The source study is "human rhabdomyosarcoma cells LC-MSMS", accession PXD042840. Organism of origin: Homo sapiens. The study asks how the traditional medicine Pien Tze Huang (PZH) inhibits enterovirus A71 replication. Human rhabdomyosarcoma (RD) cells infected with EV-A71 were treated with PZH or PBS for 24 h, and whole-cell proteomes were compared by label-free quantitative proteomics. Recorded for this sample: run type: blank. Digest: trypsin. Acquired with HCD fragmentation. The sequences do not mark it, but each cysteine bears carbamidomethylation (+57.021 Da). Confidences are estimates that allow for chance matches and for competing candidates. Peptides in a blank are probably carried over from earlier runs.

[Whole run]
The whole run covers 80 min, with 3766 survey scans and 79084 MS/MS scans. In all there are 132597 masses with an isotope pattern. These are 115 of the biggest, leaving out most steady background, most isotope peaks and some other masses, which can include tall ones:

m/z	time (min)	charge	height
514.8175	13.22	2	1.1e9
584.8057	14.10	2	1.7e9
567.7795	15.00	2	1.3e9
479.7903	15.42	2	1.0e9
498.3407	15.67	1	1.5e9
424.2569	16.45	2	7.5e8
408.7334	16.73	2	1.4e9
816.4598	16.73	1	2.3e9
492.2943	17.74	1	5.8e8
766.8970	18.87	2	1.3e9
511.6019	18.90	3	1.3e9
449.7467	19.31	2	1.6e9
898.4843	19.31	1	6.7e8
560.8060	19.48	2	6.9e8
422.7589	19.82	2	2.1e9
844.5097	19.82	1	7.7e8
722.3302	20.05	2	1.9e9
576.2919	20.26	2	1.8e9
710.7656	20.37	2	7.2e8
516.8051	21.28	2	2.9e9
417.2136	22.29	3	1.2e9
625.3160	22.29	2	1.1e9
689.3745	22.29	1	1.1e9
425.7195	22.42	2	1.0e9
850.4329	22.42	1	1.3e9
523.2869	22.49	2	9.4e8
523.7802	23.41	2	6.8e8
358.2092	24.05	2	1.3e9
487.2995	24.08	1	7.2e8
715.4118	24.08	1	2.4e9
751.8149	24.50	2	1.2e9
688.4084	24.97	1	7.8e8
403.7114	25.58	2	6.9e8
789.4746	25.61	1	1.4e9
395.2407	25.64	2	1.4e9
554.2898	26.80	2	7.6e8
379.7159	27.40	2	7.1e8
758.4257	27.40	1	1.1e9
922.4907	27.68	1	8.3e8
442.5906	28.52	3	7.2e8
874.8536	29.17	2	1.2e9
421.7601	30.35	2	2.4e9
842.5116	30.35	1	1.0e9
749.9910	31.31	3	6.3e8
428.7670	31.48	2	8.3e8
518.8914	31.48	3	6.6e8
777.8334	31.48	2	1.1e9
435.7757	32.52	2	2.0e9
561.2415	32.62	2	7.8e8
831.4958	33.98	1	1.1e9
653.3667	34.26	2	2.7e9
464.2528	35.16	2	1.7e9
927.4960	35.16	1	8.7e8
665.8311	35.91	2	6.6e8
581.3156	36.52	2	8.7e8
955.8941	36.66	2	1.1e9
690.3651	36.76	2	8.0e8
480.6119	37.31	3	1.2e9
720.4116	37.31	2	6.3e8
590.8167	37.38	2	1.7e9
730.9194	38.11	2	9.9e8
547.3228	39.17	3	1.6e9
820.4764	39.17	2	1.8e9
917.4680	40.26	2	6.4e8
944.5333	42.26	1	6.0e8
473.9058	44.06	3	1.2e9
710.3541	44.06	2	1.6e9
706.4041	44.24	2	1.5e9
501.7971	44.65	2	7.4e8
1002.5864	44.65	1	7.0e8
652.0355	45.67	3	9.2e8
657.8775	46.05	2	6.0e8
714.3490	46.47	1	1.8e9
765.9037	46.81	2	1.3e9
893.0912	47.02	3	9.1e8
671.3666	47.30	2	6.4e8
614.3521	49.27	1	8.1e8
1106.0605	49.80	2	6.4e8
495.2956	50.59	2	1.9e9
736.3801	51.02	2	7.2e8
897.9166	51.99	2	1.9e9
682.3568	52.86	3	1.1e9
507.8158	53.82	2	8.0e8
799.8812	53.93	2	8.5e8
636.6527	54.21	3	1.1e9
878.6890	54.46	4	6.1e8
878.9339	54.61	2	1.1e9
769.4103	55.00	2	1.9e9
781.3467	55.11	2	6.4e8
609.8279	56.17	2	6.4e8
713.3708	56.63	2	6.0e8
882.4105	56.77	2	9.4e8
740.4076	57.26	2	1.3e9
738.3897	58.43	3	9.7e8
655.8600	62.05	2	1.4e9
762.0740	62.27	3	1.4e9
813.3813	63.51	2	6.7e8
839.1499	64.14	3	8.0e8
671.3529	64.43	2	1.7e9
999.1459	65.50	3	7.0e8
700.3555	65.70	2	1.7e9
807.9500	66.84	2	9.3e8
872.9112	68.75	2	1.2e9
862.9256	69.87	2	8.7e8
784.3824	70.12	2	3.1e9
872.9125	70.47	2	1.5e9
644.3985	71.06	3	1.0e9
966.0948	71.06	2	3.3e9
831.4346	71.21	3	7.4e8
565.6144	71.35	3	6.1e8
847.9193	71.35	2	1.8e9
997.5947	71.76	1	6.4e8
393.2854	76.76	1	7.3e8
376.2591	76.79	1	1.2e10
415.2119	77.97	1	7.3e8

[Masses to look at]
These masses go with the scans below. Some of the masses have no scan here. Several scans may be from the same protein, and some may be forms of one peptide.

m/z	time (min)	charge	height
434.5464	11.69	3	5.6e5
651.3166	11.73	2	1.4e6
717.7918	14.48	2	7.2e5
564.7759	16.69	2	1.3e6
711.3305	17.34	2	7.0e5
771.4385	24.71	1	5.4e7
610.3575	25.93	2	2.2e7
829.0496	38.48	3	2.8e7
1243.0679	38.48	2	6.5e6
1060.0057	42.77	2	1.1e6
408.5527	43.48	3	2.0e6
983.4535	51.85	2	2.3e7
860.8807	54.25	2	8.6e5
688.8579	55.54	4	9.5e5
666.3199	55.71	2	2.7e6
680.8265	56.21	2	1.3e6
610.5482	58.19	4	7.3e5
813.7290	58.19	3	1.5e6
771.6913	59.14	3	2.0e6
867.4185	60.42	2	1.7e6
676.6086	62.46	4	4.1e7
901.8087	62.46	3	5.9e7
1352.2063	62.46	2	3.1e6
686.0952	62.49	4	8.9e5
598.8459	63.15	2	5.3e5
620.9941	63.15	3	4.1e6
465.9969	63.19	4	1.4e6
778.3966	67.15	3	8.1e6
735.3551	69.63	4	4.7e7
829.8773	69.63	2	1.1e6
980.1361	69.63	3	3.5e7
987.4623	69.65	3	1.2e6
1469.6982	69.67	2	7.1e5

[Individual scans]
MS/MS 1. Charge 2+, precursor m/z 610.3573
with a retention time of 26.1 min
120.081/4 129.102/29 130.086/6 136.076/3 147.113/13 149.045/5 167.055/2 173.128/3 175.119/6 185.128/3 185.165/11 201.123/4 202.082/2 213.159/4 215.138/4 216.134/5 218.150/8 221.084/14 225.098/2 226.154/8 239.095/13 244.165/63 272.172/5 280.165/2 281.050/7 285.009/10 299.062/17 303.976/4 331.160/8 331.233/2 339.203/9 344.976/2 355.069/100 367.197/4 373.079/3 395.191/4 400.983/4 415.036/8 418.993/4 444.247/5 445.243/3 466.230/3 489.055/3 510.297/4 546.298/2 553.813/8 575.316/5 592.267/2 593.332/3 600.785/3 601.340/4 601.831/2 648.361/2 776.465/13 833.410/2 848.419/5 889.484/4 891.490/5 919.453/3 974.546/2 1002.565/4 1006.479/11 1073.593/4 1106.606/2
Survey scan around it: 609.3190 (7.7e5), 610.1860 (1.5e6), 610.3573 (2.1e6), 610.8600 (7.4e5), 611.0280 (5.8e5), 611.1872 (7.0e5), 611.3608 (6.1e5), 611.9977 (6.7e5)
What each peak is:
129.10,y1-H2O
147.11,y1
553.81,y10++
218.15,y2
130.09,y1-NH3
891.49,y8
510.30,y9++
201.12,b2
889.48,b8
601.34,p-H2O++
1002.57,b9
1073.59,b10
173.13,a2
466.23,b4
445.24,b8++
331.23,y3
601.83,p-NH3++
1106.61,y10
Candidates:
#1 LSKDPNIVIAK plus a sodium ion in place of a proton (+21.982 Da), site not determined	0.90

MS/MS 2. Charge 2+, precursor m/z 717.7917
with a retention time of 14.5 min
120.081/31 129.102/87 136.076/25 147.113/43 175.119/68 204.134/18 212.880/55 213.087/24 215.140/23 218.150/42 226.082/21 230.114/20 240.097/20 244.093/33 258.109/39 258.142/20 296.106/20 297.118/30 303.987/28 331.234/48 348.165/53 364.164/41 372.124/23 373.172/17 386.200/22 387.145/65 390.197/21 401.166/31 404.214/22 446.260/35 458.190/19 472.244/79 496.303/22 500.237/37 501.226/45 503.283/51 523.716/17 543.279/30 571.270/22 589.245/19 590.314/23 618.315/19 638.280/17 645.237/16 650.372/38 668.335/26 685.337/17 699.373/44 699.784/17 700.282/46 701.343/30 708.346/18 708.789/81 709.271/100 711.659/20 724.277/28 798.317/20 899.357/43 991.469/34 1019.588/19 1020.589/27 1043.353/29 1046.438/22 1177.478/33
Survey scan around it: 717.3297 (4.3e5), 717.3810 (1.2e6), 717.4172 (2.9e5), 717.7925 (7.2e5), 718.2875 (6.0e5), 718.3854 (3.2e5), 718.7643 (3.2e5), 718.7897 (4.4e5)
What each peak is:
709.27,p-NH3++
129.10,y1-H2O
708.79,p-H2O++
501.23,y4
147.11,y1
899.36,y7
364.16,y3
258.11,b2
1177.48,y9
120.08,F immonium
372.12,b3-NH3
1046.44,y8
798.32,y6
230.11,a2
240.10,b2-H2O
589.25,y9++
204.13,y2
523.72,y8++
638.28,y5
645.24,y10-NH3++
Candidates:
#1 QEMFTCHHCGK	0.99

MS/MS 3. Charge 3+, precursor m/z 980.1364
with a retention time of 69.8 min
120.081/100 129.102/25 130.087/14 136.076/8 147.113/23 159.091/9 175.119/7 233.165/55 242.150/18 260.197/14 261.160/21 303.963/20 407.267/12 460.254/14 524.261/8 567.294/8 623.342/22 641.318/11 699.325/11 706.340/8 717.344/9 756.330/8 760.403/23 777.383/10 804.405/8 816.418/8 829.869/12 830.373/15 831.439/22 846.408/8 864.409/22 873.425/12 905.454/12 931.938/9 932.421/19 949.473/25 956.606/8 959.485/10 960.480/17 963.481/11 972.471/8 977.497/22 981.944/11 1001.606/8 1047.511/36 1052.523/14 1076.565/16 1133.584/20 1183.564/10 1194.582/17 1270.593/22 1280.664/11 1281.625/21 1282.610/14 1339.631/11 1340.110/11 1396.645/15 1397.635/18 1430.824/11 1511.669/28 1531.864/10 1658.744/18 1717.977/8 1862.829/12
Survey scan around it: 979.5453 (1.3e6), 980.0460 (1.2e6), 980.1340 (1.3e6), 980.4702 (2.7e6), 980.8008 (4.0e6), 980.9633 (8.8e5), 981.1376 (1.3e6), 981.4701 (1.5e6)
What each peak is:
120.08,F immonium
233.17,a2
1047.51,y9
1511.67,y13
129.10,y1-H2O
760.40,y6
147.11,y1
977.50,b9
831.44,y7
623.34,y5
864.41,b8
261.16,b2
1281.63,y11
1133.58,b11
1658.74,y14
1194.58,y10
960.48,y8
1076.57,b10
1396.65,y12
830.37,y14++ iso1
260.20,y2
130.09,y1-NH3
829.87,y14++
1862.83,y16
407.27,y3
641.32,y11++
1339.63,y24++
1340.11,b24++
1280.66,b12
959.49,b9-H2O
777.38,b7
706.34,b6
756.33,y13++
567.29,b11++
846.41,b8-H2O
524.26,y9++
Candidates:
#1 FISDKDASIVGFFDDSFSEAHSEFLK	0.99

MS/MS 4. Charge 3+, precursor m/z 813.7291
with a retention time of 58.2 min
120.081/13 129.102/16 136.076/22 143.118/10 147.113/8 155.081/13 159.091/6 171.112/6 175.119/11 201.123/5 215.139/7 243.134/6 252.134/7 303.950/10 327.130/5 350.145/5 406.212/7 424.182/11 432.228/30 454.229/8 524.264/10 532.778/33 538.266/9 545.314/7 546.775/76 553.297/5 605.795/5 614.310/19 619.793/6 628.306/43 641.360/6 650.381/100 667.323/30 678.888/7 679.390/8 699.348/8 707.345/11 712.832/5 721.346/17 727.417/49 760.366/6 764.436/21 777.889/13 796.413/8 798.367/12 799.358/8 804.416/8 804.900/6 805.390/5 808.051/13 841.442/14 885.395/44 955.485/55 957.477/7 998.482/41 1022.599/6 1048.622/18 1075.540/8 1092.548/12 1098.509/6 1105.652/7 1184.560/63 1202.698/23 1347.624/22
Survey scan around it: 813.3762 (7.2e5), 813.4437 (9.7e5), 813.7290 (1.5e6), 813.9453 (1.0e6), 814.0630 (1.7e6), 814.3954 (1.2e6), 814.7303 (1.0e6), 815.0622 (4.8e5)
What each peak is:
546.78,b9++
1184.56,y9
955.49,b8
885.40,y7
628.31,b10++
998.48,y8
667.32,y5
1347.62,y10
136.08,Y immonium
721.35,b11++
841.44,b7
777.89,b12++
808.05,p-NH3+++
798.37,y6
1092.55,b9
175.12,y1
538.27,b9-NH3++
215.14,int(LE-CO)
159.09,W immonium
641.36,b5
243.13,int(LE)
619.79,b10-NH3++
201.12,int(LS)
712.83,b11-NH3++
Candidates:
#1 RLEIEAENHYWLSMPYMTR	0.99

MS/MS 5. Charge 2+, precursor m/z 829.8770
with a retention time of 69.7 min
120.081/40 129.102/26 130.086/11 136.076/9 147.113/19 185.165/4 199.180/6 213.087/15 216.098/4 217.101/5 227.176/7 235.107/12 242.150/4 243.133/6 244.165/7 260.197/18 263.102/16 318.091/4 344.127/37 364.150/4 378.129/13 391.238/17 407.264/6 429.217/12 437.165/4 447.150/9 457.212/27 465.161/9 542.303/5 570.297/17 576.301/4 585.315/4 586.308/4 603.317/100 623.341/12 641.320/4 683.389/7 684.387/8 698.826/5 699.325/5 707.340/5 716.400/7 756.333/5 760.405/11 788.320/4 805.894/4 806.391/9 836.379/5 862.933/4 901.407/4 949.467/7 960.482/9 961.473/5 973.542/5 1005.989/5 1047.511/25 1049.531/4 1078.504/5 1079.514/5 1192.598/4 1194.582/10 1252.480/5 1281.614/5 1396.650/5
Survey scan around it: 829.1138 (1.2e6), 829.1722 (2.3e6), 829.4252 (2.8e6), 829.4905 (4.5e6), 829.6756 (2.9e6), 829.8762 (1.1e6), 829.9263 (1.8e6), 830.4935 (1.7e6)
Relative to scan 3, this peptide measures about 1279.65 Da lighter. The two peak together, so the shorter may have broken off the longer in the ion source. Shared peaks include that scan's y5, y6, y8, y9, y10, y11, y12 and y13++.
What each peak is:
120.08,F immonium
129.10,y1-H2O
1047.51,y9
147.11,y1
260.20,y2
263.10,b2
378.13,b3
623.34,y5
235.11,a2
130.09,y1-NH3
760.41,y6
1194.58,y10
447.15,b4-H2O
465.16,b4
960.48,y8
407.26,y3
1281.61,y11
699.33,y12++ iso1
1396.65,y12
698.83,y12++
756.33,y13++
1252.48,b11
364.15,int(FSE)
437.17,a4
Candidates:
#1 FDDSFSEAHSEFLK	0.99

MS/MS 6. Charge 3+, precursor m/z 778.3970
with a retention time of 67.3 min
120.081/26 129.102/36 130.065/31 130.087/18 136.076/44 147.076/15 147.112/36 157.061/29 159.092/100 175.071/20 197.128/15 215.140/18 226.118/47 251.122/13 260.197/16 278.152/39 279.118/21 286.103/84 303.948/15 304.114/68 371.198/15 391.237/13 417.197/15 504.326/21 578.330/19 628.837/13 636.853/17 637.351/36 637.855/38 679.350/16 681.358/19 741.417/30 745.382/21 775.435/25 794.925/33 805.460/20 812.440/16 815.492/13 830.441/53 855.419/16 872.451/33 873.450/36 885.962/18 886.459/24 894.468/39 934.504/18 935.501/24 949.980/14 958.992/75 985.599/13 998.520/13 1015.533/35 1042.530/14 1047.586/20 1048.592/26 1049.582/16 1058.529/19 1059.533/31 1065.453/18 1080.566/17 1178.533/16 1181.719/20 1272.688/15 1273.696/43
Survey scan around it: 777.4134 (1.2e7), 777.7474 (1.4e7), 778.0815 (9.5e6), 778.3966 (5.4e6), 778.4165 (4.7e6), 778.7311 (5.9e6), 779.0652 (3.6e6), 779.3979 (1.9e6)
What each peak is:
286.10,b3-H2O
958.99,y17++
304.11,b3
830.44,y15++
278.15,y2
894.47,y16++
873.45,y8-NH3
147.11,y1
129.10,y1-H2O
1015.53,y18++
794.93,y14++
872.45,y8-H2O
157.06,b2-H2O
775.44,y7
886.46,y16-NH3++ iso1
504.33,y4
745.38,y13++
175.07,b2
681.36,y12++
885.96,y16-NH3++
130.09,y1-NH3
417.20,b4
147.08,a2
949.98,y17-H2O++
628.84,y11-H2O++
391.24,y3
Candidates:
#1 SSEIEQAVQSLDRN(+0.98)GVDLLMK	0.55

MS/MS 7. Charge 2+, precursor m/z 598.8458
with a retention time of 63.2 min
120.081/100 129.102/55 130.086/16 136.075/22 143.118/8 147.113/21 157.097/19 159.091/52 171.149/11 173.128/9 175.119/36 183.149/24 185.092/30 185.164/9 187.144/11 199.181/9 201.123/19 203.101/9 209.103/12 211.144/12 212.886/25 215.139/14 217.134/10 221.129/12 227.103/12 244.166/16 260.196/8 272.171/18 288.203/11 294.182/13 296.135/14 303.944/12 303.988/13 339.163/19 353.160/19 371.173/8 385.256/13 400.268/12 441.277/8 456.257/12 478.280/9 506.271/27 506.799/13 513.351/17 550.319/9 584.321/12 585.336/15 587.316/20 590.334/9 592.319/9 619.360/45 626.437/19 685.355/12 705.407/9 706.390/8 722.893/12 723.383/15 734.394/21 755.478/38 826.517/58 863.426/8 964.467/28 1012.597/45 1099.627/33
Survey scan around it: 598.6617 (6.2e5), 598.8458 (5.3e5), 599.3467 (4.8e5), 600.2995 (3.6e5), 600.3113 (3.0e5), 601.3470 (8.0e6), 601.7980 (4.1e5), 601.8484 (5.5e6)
What each peak is:
826.52,y7
129.10,y1-H2O
159.09,W immonium
1012.60,y8
755.48,y6
1099.63,y9
185.09,b2
147.11,y1
353.16,b3-H2O
626.44,y5
157.10,a2
513.35,y4
130.09,y1-NH3
244.17,y2
506.80,y8++
400.27,y3
550.32,y9++
590.33,p-NH3++
371.17,b3
Candidates:
#1 PSWAELLRPK	0.99

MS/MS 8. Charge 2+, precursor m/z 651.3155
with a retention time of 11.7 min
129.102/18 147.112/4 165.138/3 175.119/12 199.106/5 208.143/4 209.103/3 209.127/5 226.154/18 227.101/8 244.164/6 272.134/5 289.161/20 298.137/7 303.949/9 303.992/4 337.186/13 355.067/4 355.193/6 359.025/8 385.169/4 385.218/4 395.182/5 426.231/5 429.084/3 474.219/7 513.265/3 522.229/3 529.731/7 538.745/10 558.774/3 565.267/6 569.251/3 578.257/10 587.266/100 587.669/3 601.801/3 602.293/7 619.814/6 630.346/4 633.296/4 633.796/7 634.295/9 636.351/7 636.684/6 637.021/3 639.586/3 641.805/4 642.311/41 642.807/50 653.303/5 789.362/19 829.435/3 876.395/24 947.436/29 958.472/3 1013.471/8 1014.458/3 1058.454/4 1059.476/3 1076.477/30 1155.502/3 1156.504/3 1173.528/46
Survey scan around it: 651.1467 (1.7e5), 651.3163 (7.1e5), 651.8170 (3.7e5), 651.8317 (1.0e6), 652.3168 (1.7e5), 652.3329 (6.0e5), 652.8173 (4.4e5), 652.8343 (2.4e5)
What each peak is:
587.27,y10++
642.81,p-NH3++
1173.53,y10
642.31,p-H2O++
1076.48,y9
947.44,y8
876.40,y7
289.16,y2
789.36,y6
226.15,b2
337.19,b3-H2O
175.12,y1
538.75,y9++
578.26,y10-H2O++
634.30,y5-H2O
1013.47,b9
227.10,int(PE)
529.73,y9-H2O++
474.22,y8++
298.14,int(PEA)
565.27,y4
355.19,b3
395.18,y6++
209.13,b2-NH3
426.23,b4
199.11,int(PE-CO)
272.13,y2-NH3
1058.45,y9-H2O
208.14,b2-H2O
385.17,int(PEAS)
633.30,b6-NH3
513.27,b5
1156.50,y10-NH3
522.23,int(PEASH)
1155.50,y10-H2O
Candidates:
#1 KPEASHSFENR	0.99

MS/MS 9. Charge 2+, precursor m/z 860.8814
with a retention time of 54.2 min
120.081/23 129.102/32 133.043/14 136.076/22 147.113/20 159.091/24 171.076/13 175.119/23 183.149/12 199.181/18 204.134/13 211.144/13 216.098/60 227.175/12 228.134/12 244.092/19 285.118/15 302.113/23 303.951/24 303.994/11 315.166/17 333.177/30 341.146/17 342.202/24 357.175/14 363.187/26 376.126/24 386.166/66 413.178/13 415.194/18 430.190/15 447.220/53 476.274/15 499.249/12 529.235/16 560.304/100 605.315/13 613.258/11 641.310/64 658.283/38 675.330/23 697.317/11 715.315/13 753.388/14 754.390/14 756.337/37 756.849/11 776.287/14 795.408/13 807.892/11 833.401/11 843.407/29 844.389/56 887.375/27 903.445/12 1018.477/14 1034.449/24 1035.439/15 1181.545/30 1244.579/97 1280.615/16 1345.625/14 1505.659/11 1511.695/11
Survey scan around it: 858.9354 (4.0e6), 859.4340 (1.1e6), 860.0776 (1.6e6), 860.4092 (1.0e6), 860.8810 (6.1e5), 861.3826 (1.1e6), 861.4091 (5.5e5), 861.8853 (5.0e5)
What each peak is:
1244.58,y10
641.31,y5
216.10,b2
756.34,y6
887.38,y7
376.13,b3
1034.45,y8
175.12,y1
120.08,F immonium
136.08,Y immonium
133.04,C(cam) immonium
1345.63,y11
1505.66,y12
Candidates:
#1 SQCTPLFMN(+0.98)AYTMR	0.99

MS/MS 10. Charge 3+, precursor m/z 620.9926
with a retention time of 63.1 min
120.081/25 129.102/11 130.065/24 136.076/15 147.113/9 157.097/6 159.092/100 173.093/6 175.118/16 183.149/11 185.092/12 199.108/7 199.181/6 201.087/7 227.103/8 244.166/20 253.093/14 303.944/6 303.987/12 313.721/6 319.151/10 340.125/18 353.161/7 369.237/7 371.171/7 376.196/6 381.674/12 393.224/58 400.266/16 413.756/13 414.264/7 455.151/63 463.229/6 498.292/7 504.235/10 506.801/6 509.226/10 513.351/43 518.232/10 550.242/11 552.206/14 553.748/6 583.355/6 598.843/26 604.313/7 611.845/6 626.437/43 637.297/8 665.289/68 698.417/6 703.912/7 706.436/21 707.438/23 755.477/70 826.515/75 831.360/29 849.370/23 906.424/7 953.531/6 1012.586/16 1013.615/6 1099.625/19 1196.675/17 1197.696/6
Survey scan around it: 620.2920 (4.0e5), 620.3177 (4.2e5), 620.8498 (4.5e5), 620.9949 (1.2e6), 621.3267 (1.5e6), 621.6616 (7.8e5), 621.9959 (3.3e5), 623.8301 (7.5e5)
Against scan 7, this peptide measures about 664.28 Da heavier. The two peak together, so the shorter may have broken off the longer in the ion source. The peaks in common include scan 7's y3, y4, y5, y6, y7, y8, y8++ and y9. Moved by the same mass: scan 7's b2 to 849.37 (b8 here).
What each peak is:
159.09,W immonium
826.52,y7
755.48,y6
665.29,b6
455.15,b4
626.44,y5
513.35,y4
831.36,b8-H2O
598.84,y10++
849.37,b8
244.17,y2
1099.63,y9
340.13,b3
1196.68,y10
1012.59,y8
400.27,y3
552.21,b5
253.09,int(HD)
413.76,y7++
381.67,b7++
185.09,int(PS)
129.10,y1-H2O
509.23,b9-H2O++
518.23,b9++
147.11,y1
637.30,a6
201.09,int(AE)
703.91,y12++
371.17,int(PSW)
369.24,y6-H2O++
498.29,y8-NH3++
353.16,int(PSW-H2O)
173.09,int(AE-CO)
313.72,y5++
506.80,y8++
553.75,b10++
157.10,int(PS-CO)
463.23,int(HDPL)
Candidates:
#1 DSHDPLPSWAELLRPK	0.99

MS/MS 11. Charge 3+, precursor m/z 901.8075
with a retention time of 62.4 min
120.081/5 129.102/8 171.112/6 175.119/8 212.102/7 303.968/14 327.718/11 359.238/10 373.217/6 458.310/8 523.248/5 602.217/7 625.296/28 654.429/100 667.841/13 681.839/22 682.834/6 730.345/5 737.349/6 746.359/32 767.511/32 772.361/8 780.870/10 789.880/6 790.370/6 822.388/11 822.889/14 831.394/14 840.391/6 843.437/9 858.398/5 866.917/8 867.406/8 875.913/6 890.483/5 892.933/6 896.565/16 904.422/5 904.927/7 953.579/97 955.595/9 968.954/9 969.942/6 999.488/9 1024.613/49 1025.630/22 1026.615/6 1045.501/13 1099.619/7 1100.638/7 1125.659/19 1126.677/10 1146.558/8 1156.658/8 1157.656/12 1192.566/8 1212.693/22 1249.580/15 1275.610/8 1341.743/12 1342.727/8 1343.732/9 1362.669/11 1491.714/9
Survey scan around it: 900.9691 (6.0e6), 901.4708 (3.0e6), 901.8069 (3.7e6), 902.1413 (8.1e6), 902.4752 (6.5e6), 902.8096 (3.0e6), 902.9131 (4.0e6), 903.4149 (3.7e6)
What each peak is:
654.43,y6
953.58,y9
1024.61,y10
746.36,b13++
767.51,y7
625.30,b11++
681.84,b12++
1212.69,y12
1125.66,y11
896.57,y8
1249.58,b11
831.39,b15-H2O++
1045.50,b9
1341.74,y13
327.72,y6++
1362.67,b12
780.87,b14-H2O++
359.24,y3
843.44,b7
1491.71,b13
968.95,b18++
175.12,y1
458.31,y4
1192.57,b10
866.92,b16-H2O++
867.41,b16-NH3++
904.93,b17++ iso1
789.88,b14++
737.35,b13-H2O++
840.39,b15++
171.11,int(GL)
875.91,b16++
904.42,b17++
730.35,b6
120.08,F immonium
523.25,b9++
Candidates:
#1 KTFSHELSDFGLESTAGEIPVVAIR	0.99

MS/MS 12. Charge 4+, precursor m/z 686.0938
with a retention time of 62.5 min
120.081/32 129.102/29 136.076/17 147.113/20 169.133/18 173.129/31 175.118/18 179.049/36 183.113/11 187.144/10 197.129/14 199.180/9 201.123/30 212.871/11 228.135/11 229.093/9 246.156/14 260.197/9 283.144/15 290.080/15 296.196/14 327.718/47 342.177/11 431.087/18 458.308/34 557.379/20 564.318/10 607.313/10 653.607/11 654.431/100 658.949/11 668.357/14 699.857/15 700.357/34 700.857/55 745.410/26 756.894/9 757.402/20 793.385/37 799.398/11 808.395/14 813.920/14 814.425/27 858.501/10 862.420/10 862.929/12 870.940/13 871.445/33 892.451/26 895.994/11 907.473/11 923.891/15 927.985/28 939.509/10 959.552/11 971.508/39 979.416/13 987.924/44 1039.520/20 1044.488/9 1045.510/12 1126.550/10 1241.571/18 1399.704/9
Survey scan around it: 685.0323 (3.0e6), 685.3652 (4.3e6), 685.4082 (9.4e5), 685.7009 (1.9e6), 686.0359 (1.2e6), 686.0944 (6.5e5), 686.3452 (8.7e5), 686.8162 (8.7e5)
What each peak is:
654.43,y6
327.72,y6++
987.92,b18++
458.31,y4
120.08,F immonium
557.38,y5
175.12,y1
296.20,int(PVV)
979.42,b18-NH3++
658.95,b18+++
Candidates:
#1 KTFSHELSDFGLESTAGEIPVVAIR plus a calcium ion in place of two protons (+37.947 Da), site not determined	0.40

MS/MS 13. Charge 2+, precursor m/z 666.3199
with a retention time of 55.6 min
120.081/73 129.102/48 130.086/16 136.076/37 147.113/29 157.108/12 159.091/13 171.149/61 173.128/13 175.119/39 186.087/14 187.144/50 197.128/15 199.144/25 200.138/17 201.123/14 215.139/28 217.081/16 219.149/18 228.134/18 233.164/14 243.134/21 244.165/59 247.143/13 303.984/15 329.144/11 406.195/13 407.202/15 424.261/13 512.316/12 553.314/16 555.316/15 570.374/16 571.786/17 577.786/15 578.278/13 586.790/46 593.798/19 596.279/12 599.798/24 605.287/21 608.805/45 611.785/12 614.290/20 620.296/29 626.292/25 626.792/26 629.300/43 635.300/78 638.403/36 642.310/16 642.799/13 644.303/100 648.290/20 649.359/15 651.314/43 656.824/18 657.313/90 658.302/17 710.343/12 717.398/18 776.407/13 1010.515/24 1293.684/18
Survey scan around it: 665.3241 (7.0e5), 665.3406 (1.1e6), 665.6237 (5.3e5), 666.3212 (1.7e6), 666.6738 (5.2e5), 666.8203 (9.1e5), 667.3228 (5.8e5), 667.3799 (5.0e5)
What each peak is: no ion series assigned
Candidates: not identified

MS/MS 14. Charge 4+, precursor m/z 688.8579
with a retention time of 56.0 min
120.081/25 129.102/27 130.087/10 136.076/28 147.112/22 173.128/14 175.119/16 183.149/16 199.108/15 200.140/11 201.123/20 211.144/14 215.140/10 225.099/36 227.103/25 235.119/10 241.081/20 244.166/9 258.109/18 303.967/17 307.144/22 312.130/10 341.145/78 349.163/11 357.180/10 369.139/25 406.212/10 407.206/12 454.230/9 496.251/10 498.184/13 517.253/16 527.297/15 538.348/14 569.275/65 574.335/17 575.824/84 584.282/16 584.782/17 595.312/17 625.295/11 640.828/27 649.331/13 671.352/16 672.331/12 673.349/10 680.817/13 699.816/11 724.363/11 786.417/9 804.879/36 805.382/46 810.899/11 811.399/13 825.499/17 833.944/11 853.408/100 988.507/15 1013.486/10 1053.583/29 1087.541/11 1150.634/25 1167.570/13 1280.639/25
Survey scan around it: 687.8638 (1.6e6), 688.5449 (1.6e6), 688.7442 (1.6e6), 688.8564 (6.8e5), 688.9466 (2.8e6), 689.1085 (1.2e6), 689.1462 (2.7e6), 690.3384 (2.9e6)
What each peak is:
575.82,y10++
1053.58,y9
1280.64,b24-H2O++
369.14,b3-H2O
1150.63,y10
241.08,b2-H2O
825.50,y7
517.25,int(PHNPA)
175.12,y1
527.30,y9++
538.35,y4
498.18,b4-H2O
349.16,int(PHN)
833.94,y15++
357.18,int(QEV)
Candidates:
#1 EEQEVAMLGVPHNPAPPMSTVIHIR	0.90

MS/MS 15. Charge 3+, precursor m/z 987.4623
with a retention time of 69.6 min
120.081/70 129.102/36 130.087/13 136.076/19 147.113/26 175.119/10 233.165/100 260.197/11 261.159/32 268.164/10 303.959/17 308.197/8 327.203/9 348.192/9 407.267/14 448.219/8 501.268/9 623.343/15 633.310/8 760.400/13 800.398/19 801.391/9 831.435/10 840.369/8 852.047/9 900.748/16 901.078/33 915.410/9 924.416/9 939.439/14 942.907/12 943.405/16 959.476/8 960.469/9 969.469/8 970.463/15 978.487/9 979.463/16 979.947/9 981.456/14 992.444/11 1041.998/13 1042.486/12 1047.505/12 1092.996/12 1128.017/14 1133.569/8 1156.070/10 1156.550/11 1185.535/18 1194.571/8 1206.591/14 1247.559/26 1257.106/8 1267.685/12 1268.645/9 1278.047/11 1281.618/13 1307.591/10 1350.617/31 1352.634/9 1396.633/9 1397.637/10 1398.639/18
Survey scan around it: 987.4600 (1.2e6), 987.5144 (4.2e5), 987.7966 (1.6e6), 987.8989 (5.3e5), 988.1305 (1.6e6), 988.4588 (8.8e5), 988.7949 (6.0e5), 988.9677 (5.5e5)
Against scan 3, the neutral mass is about 21.98 Da heavier. Recurring here: scan 3's y5, y6, y7, y8, y9, y10, y11 and y12. Moved by the same mass, divided by the ion's charge: scan 3's y24++ to 1350.62.
What each peak is:
233.17,a2
120.08,F immonium
129.10,y1-H2O
261.16,b2
1350.62,y24++
147.11,y1
1398.64,b25-H2O++
1185.54,y21++
943.41,y16++ iso1
623.34,y5
981.46,p-H2O+++
1128.02,y20++
407.27,y3
760.40,y6
130.09,y1-NH3
1281.62,y11
1047.51,y9
942.91,y16++
260.20,y2
992.44,y17++
1397.64,y12 iso1
831.44,y7
960.47,y8
348.19,b3
1396.63,y12
1133.57,b11
840.37,b15++
1194.57,y10
959.48,b9-H2O
Candidates:
#1 FISDKDASIVGFFDDSFSEAHSEFLK with a sodium ion in place of a proton (+21.982 Da); the site is not settled	0.90

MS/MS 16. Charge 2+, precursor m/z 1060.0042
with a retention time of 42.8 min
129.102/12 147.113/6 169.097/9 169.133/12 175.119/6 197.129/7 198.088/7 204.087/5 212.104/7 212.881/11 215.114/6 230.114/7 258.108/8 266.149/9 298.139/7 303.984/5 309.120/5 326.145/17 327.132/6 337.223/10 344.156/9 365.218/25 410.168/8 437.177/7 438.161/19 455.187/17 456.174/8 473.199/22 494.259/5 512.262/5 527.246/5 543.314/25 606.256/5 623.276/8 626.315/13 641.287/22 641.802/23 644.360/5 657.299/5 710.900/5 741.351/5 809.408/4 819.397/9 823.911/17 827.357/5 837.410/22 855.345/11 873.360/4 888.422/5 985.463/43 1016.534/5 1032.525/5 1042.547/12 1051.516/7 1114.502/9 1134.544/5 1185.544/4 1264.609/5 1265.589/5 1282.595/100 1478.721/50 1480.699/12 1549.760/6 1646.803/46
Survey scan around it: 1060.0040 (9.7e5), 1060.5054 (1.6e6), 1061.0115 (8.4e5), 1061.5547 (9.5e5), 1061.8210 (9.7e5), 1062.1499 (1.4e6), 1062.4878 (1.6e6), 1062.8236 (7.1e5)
What each peak is:
1282.60,y11
1478.72,y13
1646.80,y15
985.46,y8
365.22,int(PAPV)
641.80,y11++
837.41,b9
641.29,b7
473.20,b5
326.15,b4-H2O
455.19,b5-H2O
823.91,y15++
626.32,y5
129.10,y1-H2O
169.13,int(PV-CO)
1114.50,y9
169.10,int(PA)
266.15,int(PAP)
819.40,b9-H2O
344.16,b4
258.11,int(QE)
623.28,b7-H2O
456.17,b5-NH3
230.11,int(TQ)
298.14,int(EPA)
198.09,b3-H2O
212.10,int(TQ-H2O)
197.13,int(PV)
327.13,b4-NH3
1549.76,y14
147.11,y1
1134.54,b12
741.35,y6
494.26,y4-H2O
888.42,y7
1265.59,y11-NH3
1185.54,y10
Candidates:
#1 GGTQEPAPVPAEPFDNTTYK	0.99

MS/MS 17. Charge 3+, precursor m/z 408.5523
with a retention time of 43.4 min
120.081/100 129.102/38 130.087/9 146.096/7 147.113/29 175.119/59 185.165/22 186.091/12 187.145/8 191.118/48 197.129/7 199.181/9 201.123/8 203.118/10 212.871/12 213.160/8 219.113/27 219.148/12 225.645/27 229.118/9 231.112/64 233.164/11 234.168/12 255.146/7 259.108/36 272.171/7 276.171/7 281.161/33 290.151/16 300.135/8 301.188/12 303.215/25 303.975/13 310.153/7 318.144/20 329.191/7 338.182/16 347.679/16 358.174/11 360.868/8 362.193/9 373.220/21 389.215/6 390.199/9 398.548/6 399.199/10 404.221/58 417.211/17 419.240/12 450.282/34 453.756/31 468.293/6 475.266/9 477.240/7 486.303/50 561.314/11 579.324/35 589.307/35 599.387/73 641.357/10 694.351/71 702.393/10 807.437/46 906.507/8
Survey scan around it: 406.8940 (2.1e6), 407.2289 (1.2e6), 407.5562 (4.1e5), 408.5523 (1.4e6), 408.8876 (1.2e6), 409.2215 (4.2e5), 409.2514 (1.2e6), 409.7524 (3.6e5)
What each peak is:
120.08,F immonium
694.35,y5
231.11,int(T(-18.01)F)
175.12,y1
404.22,y6++
807.44,y6
579.32,y4
450.28,y3
281.16,y4-H2O++
453.76,y7++
225.65,y3++
303.22,y2
185.17,int(VL-CO)
318.14,b3
417.21,b4
290.15,a3
347.68,y5++
561.31,y4-H2O
399.20,b4-H2O
203.12,int(T(-18.01)F-CO)
229.12,int(LD)
201.12,int(LD-CO)
213.16,int(VL)
906.51,y7
300.14,b3-H2O
276.17,int(FK)
389.22,a4
Candidates:
#1 ST(-18.01)FVLDEFKR	0.55
#2 S(-18.01)TFVLDEFKR	0.35

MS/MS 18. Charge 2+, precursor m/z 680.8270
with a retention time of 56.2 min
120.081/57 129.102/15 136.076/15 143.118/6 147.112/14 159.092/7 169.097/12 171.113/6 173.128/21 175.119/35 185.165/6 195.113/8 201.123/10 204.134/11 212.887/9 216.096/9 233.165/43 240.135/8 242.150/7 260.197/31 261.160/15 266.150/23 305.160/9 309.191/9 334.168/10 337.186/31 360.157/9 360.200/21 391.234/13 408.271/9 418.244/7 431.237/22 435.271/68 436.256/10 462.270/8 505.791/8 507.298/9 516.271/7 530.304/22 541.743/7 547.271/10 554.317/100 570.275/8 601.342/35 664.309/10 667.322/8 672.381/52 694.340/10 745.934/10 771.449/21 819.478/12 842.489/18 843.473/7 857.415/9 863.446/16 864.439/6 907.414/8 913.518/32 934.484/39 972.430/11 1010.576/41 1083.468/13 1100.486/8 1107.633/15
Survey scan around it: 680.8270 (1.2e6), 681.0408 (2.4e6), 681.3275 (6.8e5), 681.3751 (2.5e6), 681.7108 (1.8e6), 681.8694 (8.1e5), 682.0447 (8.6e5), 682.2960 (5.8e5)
What each peak is:
120.08,F immonium
233.17,a2
260.20,y2
129.10,y1-H2O
136.08,Y immonium
261.16,b2
147.11,y1
1083.47,y9-NH3
972.43,y8
547.27,y5
694.34,y6
1100.49,y9
541.74,y9-H2O++
Candidates:
#1 FLQDYFDGN(+0.98)LK	0.90

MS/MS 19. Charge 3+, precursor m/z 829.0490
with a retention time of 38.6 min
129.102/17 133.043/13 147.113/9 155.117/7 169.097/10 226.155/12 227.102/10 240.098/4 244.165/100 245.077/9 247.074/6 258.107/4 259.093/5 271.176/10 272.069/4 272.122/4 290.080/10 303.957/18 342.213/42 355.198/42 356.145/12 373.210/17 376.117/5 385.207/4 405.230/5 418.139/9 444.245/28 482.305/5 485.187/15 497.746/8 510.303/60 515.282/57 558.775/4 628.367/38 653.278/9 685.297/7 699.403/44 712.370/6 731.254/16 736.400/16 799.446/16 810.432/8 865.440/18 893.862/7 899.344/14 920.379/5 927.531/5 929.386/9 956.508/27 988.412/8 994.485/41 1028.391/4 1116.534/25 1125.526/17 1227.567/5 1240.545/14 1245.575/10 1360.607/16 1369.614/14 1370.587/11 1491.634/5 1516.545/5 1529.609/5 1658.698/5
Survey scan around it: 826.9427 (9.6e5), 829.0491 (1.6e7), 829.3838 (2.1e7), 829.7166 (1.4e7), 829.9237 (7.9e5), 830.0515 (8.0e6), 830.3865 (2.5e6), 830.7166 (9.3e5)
What each peak is:
244.17,y2
510.30,b6
515.28,y5
699.40,y7
355.20,y3-H2O
342.21,b4
994.49,b10
628.37,y6
444.25,y4
956.51,y9
1116.53,y10
865.44,b9
373.21,y3
1125.53,b11
129.10,y1-H2O
736.40,b8
731.25,int(PEEEMD)
1360.61,y12
485.19,int(PEEE)
1240.55,b12
133.04,C(cam) immonium
356.15,int(PEE)
226.16,y2-H2O
290.08,int(EC)
1245.58,y11
271.18,b3
169.10,int(AP)
227.10,int(PE)
653.28,int(PAPEEE)
245.08,int(DE)
929.39,b17++
418.14,int(CEQ)
147.11,y1
810.43,y8-NH3
988.41,y17++
497.75,b10++
893.86,b16++
685.30,b13++
247.07,int(MD)
1491.63,y13
482.31,a6
1529.61,b14
376.12,int(EMD)
405.23,y8-H2O++
920.38,b17-H2O++
259.09,int(EE)
1227.57,y11-H2O
272.12,int(AAE)
240.10,int(EQ-H2O)
558.78,y10++
385.21,int(LAAE)
272.07,int(EC-H2O)
258.11,int(EQ)
Candidates:
#1 KAAAPAPEEEMDECEQALAAEPK	0.99

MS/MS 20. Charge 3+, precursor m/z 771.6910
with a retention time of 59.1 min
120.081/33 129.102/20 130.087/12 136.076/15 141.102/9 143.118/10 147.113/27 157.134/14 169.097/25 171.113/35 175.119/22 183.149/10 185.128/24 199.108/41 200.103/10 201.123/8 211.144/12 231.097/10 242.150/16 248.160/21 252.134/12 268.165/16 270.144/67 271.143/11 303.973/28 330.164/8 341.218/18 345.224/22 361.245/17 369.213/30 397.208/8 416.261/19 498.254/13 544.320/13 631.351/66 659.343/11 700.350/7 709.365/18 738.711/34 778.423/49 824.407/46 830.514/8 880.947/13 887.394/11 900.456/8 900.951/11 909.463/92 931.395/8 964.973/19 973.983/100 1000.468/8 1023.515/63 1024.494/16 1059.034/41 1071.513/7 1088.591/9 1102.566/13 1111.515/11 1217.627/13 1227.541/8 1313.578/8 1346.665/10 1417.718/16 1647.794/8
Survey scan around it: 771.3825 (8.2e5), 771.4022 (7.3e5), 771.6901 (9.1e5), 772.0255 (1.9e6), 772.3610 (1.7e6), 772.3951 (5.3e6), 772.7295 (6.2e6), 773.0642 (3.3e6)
What each peak is:
909.46,y8
631.35,y6
778.42,y7
120.08,F immonium
185.13,b2
175.12,y1
345.22,y3
416.26,y4
1024.49,y9
242.15,int(AGL)
157.13,a2
544.32,y5
887.39,b8
1111.52,y10
1313.58,y12
1000.47,b9
Candidates:
#1 AILQEN(+0.98)GCLSDSDMFSQAGLR	0.95

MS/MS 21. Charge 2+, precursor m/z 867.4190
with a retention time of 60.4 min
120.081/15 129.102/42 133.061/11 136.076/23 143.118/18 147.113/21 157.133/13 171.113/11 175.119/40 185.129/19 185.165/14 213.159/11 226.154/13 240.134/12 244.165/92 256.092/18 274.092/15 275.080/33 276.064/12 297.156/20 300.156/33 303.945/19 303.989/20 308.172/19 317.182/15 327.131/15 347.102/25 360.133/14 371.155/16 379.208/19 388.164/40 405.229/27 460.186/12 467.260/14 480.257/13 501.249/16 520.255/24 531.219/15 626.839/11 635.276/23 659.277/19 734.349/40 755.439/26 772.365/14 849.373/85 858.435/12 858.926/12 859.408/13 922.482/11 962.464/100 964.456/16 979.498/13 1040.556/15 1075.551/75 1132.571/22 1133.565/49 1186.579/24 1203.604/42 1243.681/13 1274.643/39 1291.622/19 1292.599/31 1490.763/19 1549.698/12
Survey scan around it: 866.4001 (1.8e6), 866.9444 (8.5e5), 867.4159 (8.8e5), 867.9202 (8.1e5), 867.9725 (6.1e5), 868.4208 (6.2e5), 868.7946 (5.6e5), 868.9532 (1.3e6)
What each peak is:
962.46,y8
849.37,y7
1075.55,y9
1203.60,y10
734.35,y6
175.12,y1
1274.64,y11
300.16,b3
405.23,y3
347.10,int(ADC)
1186.58,y10-NH3
520.26,y4
635.28,y5
659.28,b6
185.13,b2
531.22,b5
360.13,int(CAQ)
772.37,b7
157.13,a2
276.06,int(DC)
1549.70,y13
460.19,b4
Candidates:
#1 LADCAQLLDVDDMVR	0.99

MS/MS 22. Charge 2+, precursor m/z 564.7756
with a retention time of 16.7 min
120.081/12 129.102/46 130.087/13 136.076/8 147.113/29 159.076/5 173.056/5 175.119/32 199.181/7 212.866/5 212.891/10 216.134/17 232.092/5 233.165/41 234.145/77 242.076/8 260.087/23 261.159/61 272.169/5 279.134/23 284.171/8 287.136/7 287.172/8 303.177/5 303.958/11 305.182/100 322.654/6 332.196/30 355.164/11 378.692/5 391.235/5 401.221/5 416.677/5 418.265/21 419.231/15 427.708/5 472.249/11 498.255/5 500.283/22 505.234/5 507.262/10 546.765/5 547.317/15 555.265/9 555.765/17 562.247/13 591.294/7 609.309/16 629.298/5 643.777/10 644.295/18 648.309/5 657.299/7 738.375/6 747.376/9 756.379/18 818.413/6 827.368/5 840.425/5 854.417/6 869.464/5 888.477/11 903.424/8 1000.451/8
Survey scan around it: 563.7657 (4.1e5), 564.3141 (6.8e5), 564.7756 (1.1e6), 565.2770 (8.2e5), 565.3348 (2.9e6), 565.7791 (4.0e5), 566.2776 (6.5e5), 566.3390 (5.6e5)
What each peak is:
129.10,y1-H2O
147.11,y1
260.09,b3
756.38,y6
555.77,p-H2O++
609.31,y5
130.09,y1-NH3
120.08,F immonium
472.25,y4
355.16,b4-H2O
507.26,y9++
242.08,b3-H2O
284.17,y2
657.30,b6
591.29,y5-H2O
738.38,y6-H2O
869.46,y7
173.06,b2
498.26,y9-H2O++
378.69,y6++
232.09,a3
827.37,b8-H2O
Candidates:
#1 DGSLFHSTHK	0.99

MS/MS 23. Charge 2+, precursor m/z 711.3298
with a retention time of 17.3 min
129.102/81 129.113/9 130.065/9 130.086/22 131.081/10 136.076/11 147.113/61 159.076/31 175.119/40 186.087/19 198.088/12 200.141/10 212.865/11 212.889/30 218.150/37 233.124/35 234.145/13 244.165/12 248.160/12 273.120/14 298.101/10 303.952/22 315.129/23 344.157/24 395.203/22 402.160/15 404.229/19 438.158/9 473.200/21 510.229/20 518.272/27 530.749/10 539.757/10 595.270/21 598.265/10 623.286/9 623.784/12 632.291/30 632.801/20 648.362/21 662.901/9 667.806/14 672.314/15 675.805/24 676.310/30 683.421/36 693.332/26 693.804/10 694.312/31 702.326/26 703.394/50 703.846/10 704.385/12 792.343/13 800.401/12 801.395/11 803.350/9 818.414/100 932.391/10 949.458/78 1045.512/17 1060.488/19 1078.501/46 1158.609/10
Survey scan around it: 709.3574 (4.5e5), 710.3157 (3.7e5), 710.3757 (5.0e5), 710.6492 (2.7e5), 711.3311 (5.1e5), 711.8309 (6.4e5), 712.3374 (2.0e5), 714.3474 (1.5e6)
What each peak is:
818.41,y7
129.10,y1-H2O
949.46,y8
147.11,y1
703.39,y6
1078.50,y9
218.15,y2
159.08,b2
632.29,y11++
676.31,y12++ iso1
518.27,y4
702.33,p-H2O++
675.81,y12++
344.16,b4
315.13,int(GQE)
130.09,y1-NH3
595.27,y10-NH3++
473.20,b5
404.23,y3
186.09,int(GQ)
1060.49,y9-H2O
402.16,int(SGQE)
273.12,int(SGQ)
623.78,y11-NH3++
198.09,b3-H2O
801.40,y7-NH3
200.14,y2-H2O
539.76,y9++
530.75,y9-H2O++
131.08,a2
623.29,y11-H2O++
Candidates:
#1 ASGQEMN(+0.98)GKNWAK	0.98

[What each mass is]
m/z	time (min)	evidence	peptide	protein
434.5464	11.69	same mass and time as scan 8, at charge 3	KPEASHSFENR	NDUFV3
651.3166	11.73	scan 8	KPEASHSFENR	NDUFV3
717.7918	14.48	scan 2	QEMFTCHHCGK	ZNF512
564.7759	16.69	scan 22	DGSLFHSTHK	FKBP14
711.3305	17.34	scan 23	ASGQEMN(+0.98)GKNWAK	TPPP3
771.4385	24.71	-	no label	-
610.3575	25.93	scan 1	LSKDPNIVIAK, carrying a sodium ion in place of a proton (+21.982 Da) at an undetermined site	PDIA3
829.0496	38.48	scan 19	KAAAPAPEEEMDECEQALAAEPK	EEF1G
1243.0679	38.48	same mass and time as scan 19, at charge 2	KAAAPAPEEEMDECEQALAAEPK	EEF1G
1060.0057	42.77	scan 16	GGTQEPAPVPAEPFDNTTYK	NDUFV3
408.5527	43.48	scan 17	ST(-18.01)FVLDEFKR (site uncertain)	EEF1G
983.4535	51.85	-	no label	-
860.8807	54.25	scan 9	SQCTPLFMN(+0.98)AYTMR	APIP
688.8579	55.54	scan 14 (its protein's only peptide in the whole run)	EEQEVAMLGVPHNPAPPMSTVIHIR	IFITM2 (rests on one peptide)
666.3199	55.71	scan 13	no label	-
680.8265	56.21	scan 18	FLQDYFDGN(+0.98)LK	PDIA3
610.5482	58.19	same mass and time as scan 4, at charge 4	RLEIEAENHYWLSMPYMTR	MRPL57
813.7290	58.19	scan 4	RLEIEAENHYWLSMPYMTR	MRPL57
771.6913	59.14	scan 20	AILQEN(+0.98)GCLSDSDMFSQAGLR	LRPPRC
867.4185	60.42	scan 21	LADCAQLLDVDDMVR	SMTNL1
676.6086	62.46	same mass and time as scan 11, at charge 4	KTFSHELSDFGLESTAGEIPVVAIR	PDIA3
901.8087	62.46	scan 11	KTFSHELSDFGLESTAGEIPVVAIR	PDIA3
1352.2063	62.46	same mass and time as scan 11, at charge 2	KTFSHELSDFGLESTAGEIPVVAIR	PDIA3
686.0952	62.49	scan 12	KTFSHELSDFGLESTAGEIPVVAIR with a calcium ion in place of two protons (+37.947 Da); the site is not settled (only a guess)	PDIA3, if the peptide is right
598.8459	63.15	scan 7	PSWAELLRPK	PBXIP1
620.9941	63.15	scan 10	DSHDPLPSWAELLRPK	PBXIP1
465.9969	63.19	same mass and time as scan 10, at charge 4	DSHDPLPSWAELLRPK	PBXIP1
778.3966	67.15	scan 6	SSEIEQAVQSLDRN(+0.98)GVDLLMK (uncertain)	ARPC5L, if the peptide is right
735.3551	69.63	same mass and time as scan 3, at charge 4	FISDKDASIVGFFDDSFSEAHSEFLK	PDIA3
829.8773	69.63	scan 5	FDDSFSEAHSEFLK	PDIA3
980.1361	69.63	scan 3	FISDKDASIVGFFDDSFSEAHSEFLK	PDIA3
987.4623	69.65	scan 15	FISDKDASIVGFFDDSFSEAHSEFLK + a sodium ion in place of a proton (+21.982 Da) (site open)	PDIA3
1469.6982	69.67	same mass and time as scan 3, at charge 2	FISDKDASIVGFFDDSFSEAHSEFLK	PDIA3

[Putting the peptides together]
- Scans 1, 3, 5, 11, 15 and 18: 5 peptides of Protein disulfide-isomerase A3 (PDIA3, P30101). These scans cover residues 148-173, 305-329, 352-362 and 423-433 of its 505 residues. Scan 12 may belong here too.
- Scans 7 and 10: 2 peptides of Pre-B-cell leukemia transcription factor-interacting protein 1 (PBXIP1, Q96AQ6). These scans cover residues 566-581 of its 731 residues.
- Scans 8 and 16: 2 peptides of Isoform 2 of NADH dehydrogenase [ubiquinone] flavoprotein 3, mitochondrial (NDUFV3, P56181-2). These scans cover residues 187-197 and 418-437 of its 473 residues.
- Scans 17 and 19: 2 peptides of Elongation factor 1-gamma (EEF1G, P26641). These scans cover residues 253-275 and 286-295 of its 437 residues.